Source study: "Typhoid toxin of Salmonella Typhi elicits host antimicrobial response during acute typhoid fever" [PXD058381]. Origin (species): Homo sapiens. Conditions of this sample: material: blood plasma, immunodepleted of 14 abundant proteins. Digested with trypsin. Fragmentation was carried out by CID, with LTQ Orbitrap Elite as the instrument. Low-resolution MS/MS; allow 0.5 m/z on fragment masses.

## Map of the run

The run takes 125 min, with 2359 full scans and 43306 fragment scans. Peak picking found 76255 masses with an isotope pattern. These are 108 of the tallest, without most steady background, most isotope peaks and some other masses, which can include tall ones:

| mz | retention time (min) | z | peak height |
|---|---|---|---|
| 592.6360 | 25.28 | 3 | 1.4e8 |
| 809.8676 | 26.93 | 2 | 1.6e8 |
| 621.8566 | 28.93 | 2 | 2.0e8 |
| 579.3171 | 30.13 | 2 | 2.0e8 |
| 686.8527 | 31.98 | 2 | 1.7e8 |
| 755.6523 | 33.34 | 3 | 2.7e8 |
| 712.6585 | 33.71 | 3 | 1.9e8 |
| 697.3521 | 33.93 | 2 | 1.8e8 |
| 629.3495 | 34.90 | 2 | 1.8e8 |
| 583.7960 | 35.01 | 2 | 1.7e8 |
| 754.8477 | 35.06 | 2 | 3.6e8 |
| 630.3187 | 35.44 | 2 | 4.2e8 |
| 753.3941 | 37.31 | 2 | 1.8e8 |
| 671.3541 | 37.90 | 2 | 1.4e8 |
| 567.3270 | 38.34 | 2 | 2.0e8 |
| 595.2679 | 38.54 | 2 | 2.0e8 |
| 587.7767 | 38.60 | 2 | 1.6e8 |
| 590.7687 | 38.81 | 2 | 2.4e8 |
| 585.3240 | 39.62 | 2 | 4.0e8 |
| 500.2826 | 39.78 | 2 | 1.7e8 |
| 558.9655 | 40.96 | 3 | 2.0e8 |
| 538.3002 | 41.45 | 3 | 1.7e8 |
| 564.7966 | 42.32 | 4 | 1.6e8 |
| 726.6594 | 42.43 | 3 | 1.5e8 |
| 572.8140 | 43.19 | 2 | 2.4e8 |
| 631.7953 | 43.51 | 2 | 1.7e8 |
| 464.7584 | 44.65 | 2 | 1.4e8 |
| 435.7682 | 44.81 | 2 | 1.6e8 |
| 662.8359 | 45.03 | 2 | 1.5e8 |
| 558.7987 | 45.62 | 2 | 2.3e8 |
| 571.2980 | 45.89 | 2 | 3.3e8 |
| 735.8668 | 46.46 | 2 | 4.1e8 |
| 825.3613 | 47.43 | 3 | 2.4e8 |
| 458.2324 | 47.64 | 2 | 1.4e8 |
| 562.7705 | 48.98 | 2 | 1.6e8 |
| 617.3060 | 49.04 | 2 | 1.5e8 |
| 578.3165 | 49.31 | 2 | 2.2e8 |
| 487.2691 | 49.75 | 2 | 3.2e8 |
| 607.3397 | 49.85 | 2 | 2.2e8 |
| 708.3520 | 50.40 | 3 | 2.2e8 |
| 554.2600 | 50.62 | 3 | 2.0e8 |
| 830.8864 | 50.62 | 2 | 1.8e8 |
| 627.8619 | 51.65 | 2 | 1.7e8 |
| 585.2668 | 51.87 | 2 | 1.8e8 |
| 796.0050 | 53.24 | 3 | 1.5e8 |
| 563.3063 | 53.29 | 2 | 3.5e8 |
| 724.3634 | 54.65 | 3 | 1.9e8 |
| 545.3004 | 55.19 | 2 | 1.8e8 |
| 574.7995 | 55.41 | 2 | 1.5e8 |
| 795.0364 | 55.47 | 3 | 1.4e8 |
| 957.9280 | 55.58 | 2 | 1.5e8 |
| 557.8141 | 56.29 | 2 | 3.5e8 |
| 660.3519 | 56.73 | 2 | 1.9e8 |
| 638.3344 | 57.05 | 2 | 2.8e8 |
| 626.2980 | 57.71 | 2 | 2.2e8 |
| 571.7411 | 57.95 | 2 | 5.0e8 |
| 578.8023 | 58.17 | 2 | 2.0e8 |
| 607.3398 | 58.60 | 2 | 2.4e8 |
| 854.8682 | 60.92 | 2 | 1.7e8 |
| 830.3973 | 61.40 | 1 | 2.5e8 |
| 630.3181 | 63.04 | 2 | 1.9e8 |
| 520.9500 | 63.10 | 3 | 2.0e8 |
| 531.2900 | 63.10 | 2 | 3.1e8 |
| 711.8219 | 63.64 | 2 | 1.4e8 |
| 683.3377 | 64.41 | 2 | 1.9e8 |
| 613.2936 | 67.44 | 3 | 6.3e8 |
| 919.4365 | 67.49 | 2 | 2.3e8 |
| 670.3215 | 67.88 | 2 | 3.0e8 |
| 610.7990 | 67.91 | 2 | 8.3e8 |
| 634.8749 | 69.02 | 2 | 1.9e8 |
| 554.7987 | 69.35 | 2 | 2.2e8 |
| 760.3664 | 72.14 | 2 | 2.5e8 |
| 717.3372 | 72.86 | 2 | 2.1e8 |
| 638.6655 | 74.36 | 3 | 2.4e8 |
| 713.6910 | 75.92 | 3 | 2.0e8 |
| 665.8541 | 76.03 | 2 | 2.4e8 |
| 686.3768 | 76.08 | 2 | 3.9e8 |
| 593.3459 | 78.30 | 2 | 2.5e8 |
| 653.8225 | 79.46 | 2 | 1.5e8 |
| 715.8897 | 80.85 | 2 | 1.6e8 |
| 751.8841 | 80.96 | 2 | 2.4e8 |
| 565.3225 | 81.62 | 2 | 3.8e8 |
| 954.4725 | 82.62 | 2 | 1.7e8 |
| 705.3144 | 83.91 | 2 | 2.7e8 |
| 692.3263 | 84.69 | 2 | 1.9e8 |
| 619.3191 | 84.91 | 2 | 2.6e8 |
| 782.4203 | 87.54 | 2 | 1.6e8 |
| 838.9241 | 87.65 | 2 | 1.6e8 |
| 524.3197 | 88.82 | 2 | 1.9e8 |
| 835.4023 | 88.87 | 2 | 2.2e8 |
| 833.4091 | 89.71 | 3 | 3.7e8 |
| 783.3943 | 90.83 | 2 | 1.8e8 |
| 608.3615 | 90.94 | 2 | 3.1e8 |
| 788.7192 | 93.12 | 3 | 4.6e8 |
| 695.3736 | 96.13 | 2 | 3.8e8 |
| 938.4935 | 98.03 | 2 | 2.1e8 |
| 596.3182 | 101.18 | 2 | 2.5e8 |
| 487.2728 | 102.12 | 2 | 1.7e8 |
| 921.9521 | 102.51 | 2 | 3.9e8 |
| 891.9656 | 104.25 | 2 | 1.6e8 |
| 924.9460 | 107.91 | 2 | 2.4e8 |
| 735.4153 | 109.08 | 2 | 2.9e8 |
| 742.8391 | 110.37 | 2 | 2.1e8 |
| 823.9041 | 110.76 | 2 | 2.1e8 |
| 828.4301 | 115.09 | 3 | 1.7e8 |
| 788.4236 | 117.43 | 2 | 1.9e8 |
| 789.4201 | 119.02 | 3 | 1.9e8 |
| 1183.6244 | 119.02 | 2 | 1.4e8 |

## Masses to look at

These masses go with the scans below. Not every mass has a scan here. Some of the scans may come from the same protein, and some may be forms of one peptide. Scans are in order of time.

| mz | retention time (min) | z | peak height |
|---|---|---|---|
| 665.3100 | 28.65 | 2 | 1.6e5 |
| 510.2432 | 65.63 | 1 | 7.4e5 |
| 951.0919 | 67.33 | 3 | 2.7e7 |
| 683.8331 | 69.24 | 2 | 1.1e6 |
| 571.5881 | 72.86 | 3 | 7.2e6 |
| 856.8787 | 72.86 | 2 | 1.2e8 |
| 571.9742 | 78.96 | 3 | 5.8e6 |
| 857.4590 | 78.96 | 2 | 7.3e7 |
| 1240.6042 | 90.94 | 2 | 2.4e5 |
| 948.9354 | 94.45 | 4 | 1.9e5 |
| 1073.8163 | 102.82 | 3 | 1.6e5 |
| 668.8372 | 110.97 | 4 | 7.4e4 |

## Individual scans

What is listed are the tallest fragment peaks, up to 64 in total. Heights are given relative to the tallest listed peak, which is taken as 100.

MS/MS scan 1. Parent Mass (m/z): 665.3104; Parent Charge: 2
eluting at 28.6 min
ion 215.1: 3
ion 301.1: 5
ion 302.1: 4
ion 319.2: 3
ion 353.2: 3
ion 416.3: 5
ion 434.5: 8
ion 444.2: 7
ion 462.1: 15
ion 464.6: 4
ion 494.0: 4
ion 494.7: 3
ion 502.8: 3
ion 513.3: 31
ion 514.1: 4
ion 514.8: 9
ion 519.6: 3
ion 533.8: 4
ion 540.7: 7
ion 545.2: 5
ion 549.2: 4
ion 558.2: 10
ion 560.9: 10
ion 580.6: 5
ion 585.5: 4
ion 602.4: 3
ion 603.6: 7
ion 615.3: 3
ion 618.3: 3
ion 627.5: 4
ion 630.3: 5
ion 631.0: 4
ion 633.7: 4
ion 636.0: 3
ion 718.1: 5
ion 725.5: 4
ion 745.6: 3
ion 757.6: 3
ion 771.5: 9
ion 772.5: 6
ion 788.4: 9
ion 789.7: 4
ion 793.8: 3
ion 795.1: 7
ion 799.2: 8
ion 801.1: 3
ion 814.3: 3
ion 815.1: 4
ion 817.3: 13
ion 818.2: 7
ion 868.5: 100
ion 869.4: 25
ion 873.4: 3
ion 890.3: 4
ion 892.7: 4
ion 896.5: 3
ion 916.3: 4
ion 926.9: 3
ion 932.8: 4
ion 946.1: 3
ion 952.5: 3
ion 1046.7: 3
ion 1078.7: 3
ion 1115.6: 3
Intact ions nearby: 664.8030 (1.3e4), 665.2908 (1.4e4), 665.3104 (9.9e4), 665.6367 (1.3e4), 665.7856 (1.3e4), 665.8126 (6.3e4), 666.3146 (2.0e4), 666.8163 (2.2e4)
Identified fragments:
215.1 → b2
416.3 → y3
444.2 → b4-H2O
462.1 → b4
513.3 → y4
514.8 → y8(2+)
558.2 → y9(2+)
771.5 → y6
799.2 → b7-H2O
817.3 → b7
818.2 → b7 iso1
868.5 → y7
869.4 → y7 iso1
Best candidate: VDSC(+57.02)PEEPQLR - 90%
Source protein: Coagulation factor VIII (F8, P00451)

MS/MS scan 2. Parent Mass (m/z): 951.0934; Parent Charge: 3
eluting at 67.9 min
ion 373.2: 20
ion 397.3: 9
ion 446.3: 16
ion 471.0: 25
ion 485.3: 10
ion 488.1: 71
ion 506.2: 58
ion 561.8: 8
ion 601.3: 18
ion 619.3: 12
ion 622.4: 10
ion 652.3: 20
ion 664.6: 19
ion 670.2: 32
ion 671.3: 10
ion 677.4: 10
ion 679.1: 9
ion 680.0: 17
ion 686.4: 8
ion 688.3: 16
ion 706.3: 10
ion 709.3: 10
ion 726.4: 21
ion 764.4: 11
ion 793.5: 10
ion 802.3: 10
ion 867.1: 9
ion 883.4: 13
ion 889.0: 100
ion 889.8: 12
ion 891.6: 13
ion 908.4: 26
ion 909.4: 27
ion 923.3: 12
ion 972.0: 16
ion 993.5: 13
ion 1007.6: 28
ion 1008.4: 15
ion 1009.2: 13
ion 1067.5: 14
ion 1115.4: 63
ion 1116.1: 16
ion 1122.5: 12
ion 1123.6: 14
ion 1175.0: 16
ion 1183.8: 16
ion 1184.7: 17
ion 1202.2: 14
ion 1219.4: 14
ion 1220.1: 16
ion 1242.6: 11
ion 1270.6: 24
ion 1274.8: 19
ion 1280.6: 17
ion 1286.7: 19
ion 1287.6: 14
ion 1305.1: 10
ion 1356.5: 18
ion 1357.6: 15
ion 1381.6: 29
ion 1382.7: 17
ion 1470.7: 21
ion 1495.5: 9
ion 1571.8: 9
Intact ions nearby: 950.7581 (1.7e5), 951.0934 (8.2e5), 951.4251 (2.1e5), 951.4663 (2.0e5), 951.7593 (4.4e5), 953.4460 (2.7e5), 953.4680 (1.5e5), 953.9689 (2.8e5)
Identified fragments:
397.3 → y6(2+) or b4-NH3
485.3 → b5
561.8 → b11(2+)
622.4 → b6
664.6 → y5
670.2 → b13-H2O(2+) or b13-NH3(2+)
679.1 → b13(2+) or b7
726.4 → b14-H2O(2+)
793.5 → y6
889.0 → y23(3+)
908.4 → y7
972.0 → b18(2+)
993.5 → b10 or y16(2+)
1007.6 → y8
1008.4 → y8 iso1
1115.4 → y19(2+)
1122.5 → b11
1183.8 → y20(2+)
1219.4 → y21(2+)
1280.6 → y10
1356.5 → b13
1357.6 → b13 iso1
1381.6 → y11
1382.7 → y11 iso1
Best candidate: ADVQAHGEGQEFSITC(+57.02)LVDEEEMKK selected as M+1 - 85%
Source protein: Inter-alpha-trypsin inhibitor heavy chain H1 (ITIH1, P19827)

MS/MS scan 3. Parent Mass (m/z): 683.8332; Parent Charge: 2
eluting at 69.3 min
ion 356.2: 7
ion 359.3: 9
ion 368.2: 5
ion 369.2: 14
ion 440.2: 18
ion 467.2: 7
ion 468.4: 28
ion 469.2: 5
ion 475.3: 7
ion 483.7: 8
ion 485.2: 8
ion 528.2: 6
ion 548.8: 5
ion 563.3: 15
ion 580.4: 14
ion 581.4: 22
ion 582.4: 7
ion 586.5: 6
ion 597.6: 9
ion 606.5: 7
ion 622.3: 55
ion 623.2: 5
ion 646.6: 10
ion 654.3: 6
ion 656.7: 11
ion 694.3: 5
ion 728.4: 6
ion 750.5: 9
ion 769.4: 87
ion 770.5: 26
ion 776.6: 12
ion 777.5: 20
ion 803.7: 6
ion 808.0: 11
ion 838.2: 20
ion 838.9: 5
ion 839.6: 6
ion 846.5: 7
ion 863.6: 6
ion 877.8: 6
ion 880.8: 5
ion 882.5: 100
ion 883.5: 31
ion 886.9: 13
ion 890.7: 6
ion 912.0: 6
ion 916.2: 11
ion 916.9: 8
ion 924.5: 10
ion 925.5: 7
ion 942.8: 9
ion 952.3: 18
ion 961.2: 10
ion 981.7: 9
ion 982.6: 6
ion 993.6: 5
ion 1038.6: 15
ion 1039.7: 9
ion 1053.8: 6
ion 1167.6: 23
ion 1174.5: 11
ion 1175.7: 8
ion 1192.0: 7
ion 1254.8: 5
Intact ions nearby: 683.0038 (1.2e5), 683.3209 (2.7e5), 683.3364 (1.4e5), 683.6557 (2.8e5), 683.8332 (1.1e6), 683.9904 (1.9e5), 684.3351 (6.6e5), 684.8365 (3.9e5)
Identified fragments:
368.2 → b4-H2O
369.2 → b4-NH3
467.2 → b5-H2O
468.4 → b5-NH3
469.2 → b5-NH3 iso1
475.3 → y4
485.2 → b5
580.4 → b6-H2O
581.4 → b6-NH3
582.4 → b6-NH3 iso1
622.3 → y5
623.2 → y5 iso1
728.4 → b7-NH3
769.4 → y6
770.5 → y6 iso1
882.5 → y7
883.5 → y7 iso1
1038.6 → y9
1039.7 → y9 iso1
1167.6 → y10
1174.5 → b11-H2O
Best candidate: QAEGVLFFQGDR - 99%
Source protein: Hemopexin (HPX, P02790)

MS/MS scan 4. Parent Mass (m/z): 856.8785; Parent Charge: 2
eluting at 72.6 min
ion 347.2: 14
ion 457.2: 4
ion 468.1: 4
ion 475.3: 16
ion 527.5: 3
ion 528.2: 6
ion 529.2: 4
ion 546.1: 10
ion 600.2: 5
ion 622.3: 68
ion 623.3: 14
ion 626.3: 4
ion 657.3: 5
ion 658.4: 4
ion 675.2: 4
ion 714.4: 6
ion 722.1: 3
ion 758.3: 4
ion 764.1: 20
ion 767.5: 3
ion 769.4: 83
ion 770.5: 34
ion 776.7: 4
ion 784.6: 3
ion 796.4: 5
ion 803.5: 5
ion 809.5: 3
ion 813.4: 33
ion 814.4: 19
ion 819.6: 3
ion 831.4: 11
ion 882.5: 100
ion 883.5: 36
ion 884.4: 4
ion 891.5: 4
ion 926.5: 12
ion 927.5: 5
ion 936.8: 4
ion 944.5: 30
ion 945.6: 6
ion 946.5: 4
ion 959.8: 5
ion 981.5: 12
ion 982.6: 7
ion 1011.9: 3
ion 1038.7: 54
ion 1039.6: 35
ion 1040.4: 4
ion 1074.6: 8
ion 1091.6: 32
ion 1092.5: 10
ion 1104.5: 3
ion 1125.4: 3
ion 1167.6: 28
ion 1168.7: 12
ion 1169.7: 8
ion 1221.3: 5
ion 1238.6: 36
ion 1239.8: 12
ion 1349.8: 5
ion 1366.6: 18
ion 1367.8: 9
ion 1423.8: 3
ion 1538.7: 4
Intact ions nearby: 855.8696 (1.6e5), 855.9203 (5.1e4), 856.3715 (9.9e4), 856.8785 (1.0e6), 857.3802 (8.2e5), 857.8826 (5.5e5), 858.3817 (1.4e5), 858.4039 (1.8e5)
Against scan 3, the neutral mass is about 346.09 Da heavier. The peaks in common include that scan's y5, y6, y7, y9 and y10. Shifted by that mass: scan 3's b5 to 831.4 (b8 here).
Identified fragments:
347.2 → b3 or y3
475.3 → y4 or b4
528.2 → b5-H2O
546.1 → b5
622.3 → y5
623.3 → y5 iso1
657.3 → b6-H2O
675.2 → b6
714.4 → b7-H2O
764.1 → y13(2+)
769.4 → y6
770.5 → y6 iso1
803.5 → a8
813.4 → b8-H2O
814.4 → b8-H2O iso1
831.4 → b8
882.5 → y7
883.5 → y7 iso1
926.5 → b9-H2O
944.5 → b9
945.6 → b9 iso1
981.5 → y8
982.6 → y8 iso1
1038.7 → y9
1039.6 → y9 iso1
1074.6 → b10-NH3
1091.6 → b10
1092.5 → b10 iso1
1167.6 → y10
1168.7 → y10 iso1
1238.6 → y11
1239.8 → y11 iso1
1366.6 → b12 or y12
1423.8 → b13
1538.7 → b14
Best candidate: GEC(+57.02)QAEGVLFFQGDR - 99%
Source protein: Hemopexin (HPX, P02790)

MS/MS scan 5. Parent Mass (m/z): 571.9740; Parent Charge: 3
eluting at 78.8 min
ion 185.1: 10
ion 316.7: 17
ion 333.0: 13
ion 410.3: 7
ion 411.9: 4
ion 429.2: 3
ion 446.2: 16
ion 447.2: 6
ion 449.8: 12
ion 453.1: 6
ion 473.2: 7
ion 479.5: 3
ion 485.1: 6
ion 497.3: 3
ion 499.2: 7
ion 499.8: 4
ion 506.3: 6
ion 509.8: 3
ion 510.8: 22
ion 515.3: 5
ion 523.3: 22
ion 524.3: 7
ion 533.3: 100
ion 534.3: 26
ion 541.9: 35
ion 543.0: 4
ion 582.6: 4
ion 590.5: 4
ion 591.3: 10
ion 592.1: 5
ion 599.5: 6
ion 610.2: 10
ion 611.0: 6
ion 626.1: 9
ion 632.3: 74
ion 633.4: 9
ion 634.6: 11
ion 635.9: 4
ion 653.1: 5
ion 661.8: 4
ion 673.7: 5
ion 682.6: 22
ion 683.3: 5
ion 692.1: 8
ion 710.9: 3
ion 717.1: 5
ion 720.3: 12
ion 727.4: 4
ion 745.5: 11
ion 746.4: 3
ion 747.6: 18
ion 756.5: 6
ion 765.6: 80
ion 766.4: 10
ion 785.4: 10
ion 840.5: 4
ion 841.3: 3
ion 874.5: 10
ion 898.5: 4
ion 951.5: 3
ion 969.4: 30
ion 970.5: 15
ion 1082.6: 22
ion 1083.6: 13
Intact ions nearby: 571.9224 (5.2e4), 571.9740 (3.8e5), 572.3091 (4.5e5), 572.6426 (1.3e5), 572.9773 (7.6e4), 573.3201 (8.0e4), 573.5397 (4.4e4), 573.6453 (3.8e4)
Identified fragments:
185.1 → b2
316.7 → y6(2+)
333.0 → y3
410.3 → b4
446.2 → y4
447.2 → y4 iso1
506.3 → b5-NH3
515.3 → y5-H2O
523.3 → b5
524.3 → b5 iso1
533.3 → y5
534.3 → y5 iso1
541.9 → b10(2+)
591.3 → b11(2+)
610.2 → b6
626.1 → b12-H2O(2+)
632.3 → y6
633.4 → y6 iso1
682.6 → b13-H2O(2+)
710.9 → b14-H2O(2+)
717.1 → y13(2+)
720.3 → b14(2+)
727.4 → y7-H2O
745.5 → y7
746.4 → y7 iso1
765.6 → y14(2+)
840.5 → b8
874.5 → y8
951.5 → b9-H2O
969.4 → b9
970.5 → b9 iso1
1082.6 → b10
1083.6 → b10 iso1
Best candidate: IAPQLSTEELVSLGEK - 99%
Source protein: Afamin (AFM, P43652)

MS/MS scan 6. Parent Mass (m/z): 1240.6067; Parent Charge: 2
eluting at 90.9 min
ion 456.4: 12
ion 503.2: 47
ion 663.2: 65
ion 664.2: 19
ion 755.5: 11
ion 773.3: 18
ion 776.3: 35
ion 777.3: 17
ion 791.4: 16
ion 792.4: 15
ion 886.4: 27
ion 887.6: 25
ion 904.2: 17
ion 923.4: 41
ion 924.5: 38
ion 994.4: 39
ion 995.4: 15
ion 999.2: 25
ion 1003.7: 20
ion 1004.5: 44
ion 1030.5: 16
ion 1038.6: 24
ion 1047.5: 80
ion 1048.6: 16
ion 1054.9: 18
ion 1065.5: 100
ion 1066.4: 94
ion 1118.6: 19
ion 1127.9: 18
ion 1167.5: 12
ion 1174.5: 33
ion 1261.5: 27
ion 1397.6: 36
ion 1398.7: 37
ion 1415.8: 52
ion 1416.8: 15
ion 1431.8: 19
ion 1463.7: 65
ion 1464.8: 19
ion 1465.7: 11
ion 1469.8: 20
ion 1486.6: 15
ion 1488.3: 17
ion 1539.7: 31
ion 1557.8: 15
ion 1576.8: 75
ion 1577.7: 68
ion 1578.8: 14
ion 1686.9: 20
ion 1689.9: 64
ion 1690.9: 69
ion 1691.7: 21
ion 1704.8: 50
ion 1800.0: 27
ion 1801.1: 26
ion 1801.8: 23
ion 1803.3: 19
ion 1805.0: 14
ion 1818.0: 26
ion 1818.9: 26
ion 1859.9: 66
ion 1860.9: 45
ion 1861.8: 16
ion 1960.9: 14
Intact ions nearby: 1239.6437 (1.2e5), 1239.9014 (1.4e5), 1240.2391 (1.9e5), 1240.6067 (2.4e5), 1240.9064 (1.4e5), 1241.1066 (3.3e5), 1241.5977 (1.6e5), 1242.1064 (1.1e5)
Identified fragments:
503.2 → y5
663.2 → y6
664.2 → y6 iso1
773.3 → b8-H2O
776.3 → y7
777.3 → y7 iso1
791.4 → b8
886.4 → b9-H2O
923.4 → y8
994.4 → y9
995.4 → y9 iso1
999.2 → y19(2+)
1047.5 → y20(2+) or y10-H2O
1065.5 → y10
1261.5 → y12
1415.8 → b14
1416.8 → b14 iso1
1463.7 → y14
1464.8 → y14 iso1
1486.6 → b15
1539.7 → b16-H2O
1557.8 → b16
1576.8 → y15
1577.7 → y15 iso1
1686.9 → b17-H2O
1689.9 → y16
1690.9 → y16 iso1
1704.8 → b17
1800.0 → b18-H2O
1801.1 → b18-H2O iso1
1818.0 → b18
1818.9 → b18 iso1
1859.9 → y18
1860.9 → y18 iso1
Best candidate: EVGTPHGIILDSVD(-18.01)AAFIC(+57.02)PGSSR - 65% / EVGTPHGIILD(-18.01)SVDAAFIC(+57.02)PGSSR - 20% / EVGTPHGIILDS(-18.01)VDAAFIC(+57.02)PGSSR - 5%
The fragments leave the site open.
Source protein: Hemopexin (HPX, P02790)

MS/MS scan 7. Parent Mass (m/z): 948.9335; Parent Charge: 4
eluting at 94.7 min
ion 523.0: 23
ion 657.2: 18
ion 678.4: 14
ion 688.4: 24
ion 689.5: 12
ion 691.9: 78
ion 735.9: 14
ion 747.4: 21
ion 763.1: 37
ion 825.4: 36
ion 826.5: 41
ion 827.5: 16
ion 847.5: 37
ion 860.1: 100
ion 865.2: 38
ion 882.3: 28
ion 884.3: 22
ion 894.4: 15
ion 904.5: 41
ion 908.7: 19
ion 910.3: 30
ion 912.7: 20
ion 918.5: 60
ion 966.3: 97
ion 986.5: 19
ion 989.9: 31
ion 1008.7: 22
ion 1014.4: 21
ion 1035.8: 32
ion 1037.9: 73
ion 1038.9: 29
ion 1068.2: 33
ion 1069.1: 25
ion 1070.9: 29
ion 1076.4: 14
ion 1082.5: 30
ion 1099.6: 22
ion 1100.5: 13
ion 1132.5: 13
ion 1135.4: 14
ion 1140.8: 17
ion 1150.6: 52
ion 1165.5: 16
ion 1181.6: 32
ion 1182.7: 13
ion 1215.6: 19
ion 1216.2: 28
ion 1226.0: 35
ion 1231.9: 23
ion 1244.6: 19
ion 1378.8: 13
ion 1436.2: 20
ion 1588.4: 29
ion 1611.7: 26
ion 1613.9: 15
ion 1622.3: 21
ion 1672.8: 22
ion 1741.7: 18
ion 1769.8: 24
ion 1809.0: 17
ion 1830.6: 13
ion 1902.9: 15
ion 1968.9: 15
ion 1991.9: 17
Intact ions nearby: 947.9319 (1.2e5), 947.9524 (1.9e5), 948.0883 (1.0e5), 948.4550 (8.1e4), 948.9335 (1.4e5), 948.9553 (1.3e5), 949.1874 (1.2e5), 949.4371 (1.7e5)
Identified fragments:
678.4 → y5
688.4 → b6
689.5 → b6 iso1
747.4 → y14(2+)
825.4 → y6
847.5 → b22(3+)
860.1 → y16(2+)
904.5 → b24(3+)
966.3 → b26(3+)
989.9 → b27(3+)
1035.8 → y27(3+)
1037.9 → b17(2+)
1082.5 → y9
1181.6 → y10
1182.7 → y10 iso1
1216.2 → b32(3+)
1226.0 → y22(2+)
1741.7 → b15-H2O
Best candidate: LDTSRDGWHSWPIAHQWPQGPSAVDAAFSWEEK selected as M+1 - 45% / LDTSRDGWHSWPIAHQ(+0.98)WPQGPSAVDAAFSWEEK - 20% / LDTSRDGWHSWPIAHQWPQ(+0.98)GPSAVDAAFSWEEK - 5%
Source protein: Hemopexin (HPX, P02790), if the peptide is right

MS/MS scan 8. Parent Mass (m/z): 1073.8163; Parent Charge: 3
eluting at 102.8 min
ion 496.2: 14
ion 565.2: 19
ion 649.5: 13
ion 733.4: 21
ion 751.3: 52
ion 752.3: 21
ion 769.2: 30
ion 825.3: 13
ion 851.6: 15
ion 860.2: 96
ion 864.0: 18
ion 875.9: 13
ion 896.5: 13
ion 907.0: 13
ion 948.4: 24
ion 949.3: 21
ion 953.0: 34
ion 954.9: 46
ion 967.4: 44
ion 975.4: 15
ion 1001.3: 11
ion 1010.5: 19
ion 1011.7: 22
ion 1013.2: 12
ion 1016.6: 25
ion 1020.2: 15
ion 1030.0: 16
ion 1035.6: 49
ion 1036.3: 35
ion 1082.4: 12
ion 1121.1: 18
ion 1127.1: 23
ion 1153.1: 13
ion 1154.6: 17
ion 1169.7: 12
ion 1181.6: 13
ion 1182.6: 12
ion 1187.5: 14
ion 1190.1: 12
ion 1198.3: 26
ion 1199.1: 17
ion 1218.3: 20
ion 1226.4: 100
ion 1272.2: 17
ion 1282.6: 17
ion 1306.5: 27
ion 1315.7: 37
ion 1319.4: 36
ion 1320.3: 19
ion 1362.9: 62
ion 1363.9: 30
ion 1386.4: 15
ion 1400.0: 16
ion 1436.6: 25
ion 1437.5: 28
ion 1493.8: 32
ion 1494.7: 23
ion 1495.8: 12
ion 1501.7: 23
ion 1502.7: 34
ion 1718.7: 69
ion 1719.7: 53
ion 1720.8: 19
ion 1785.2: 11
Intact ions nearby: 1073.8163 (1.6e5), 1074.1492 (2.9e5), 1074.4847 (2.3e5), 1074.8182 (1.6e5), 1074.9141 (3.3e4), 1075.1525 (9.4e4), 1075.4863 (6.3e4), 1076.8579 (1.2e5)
Identified fragments:
496.2 → b4
565.2 → b5-H2O
751.3 → b12(2+) or b6-H2O
769.2 → b6
825.3 → y6
860.2 → y16(2+)
864.0 → b14(2+)
896.5 → y7
953.0 → y17(2+)
967.4 → y8
975.4 → b17-H2O(2+)
1020.2 → b18(2+)
1035.6 → y27(3+)
1082.4 → y9
1121.1 → y20(2+)
1127.1 → b20(2+)
1181.6 → y10
1182.6 → y10 iso1
1187.5 → b10
1198.3 → b22(2+)
1226.4 → y22(2+)
1319.4 → y23(2+)
1362.9 → y24(2+)
1436.6 → y13
1437.5 → y13 iso1
1493.8 → y14
1494.7 → y14 iso1
1501.7 → b12
1718.7 → y16
1719.7 → y16 iso1
Best candidate: DGWHSWPIAHQWPQGPSAVDAAFSWEEK - 99%
Source protein: Hemopexin (HPX, P02790)

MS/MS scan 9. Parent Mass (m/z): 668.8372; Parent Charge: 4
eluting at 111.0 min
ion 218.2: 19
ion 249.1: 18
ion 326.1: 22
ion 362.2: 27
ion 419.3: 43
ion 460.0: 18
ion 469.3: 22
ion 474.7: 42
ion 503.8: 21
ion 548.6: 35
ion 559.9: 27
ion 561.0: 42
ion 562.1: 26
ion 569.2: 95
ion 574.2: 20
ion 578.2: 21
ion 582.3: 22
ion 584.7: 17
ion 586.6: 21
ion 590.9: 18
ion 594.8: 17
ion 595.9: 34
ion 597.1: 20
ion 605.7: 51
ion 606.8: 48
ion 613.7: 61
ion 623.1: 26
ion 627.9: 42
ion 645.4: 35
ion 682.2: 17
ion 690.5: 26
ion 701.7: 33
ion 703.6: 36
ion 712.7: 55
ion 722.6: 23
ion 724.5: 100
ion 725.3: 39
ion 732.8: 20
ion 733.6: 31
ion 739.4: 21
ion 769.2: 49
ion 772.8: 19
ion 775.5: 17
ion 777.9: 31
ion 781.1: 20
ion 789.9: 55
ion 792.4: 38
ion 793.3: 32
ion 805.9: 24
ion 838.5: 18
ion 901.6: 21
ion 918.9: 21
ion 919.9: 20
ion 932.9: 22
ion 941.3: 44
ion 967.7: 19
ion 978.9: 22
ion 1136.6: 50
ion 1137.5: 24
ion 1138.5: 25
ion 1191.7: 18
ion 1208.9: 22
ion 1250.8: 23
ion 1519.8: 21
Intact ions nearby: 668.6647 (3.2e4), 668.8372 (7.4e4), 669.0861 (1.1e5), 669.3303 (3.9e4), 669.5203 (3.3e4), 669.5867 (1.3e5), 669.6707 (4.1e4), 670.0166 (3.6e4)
Identified fragments:
362.2 → b3-NH3 or b6(2+)
419.3 → b7(2+)
548.6 → b9(2+)
574.2 → y5
627.9 → b16(3+)
645.4 → y6
703.6 → b12-H2O(2+)
712.7 → b12(2+)
722.6 → b6
769.2 → b13(2+)
775.5 → y7-NH3
789.9 → y14(2+)
792.4 → y7
918.9 → y16(2+)
941.3 → b16(2+)
1136.6 → y10
1137.5 → y10 iso1
1191.7 → b10-NH3
Best candidate: LKHELTDEELQSLFT(-18.01)NFANVVDK - 25% / LKHELTD(-18.01)EELQSLFTNFANVVDK - 20% / LKHELTDE(-18.01)ELQSLFTNFANVVDK - 15% / LKHELT(-18.01)DEELQSLFTNFANVVDK - 10%
The fragments leave the site open.
Source protein: Afamin (AFM, P43652), if the peptide is right

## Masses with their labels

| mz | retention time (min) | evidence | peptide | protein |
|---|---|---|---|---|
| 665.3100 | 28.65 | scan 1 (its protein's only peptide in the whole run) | VDSC(+57.02)PEEPQLR | F8 (rests on one peptide) |
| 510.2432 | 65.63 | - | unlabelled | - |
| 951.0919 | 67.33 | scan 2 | ADVQAHGEGQEFSITC(+57.02)LVDEEEMKK selected as M+1 | ITIH1 |
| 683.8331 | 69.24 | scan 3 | QAEGVLFFQGDR | HPX |
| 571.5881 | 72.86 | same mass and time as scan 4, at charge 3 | GEC(+57.02)QAEGVLFFQGDR | HPX |
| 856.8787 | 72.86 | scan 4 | GEC(+57.02)QAEGVLFFQGDR | HPX |
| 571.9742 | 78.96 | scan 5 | IAPQLSTEELVSLGEK | AFM |
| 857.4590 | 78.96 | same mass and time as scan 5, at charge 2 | IAPQLSTEELVSLGEK | AFM |
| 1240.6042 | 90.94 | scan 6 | EVGTPHGIILDSVD(-18.01)AAFIC(+57.02)PGSSR (site uncertain) | HPX |
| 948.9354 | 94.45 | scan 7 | LDTSRDGWHSWPIAHQWPQGPSAVDAAFSWEEK selected as M+1 (only a guess) | HPX, if the peptide is right |
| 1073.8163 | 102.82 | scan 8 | DGWHSWPIAHQWPQGPSAVDAAFSWEEK | HPX |
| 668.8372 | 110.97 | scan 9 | LKHELTDEELQSLFT(-18.01)NFANVVDK (only a guess) | AFM, if the peptide is right |

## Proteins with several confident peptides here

- Scans 3, 4, 6 and 8: 4 peptides of Hemopexin (HPX, P02790). These scans cover residues 152-166, 290-317 and 348-371 of its 462 residues. Scan 7 may belong here too.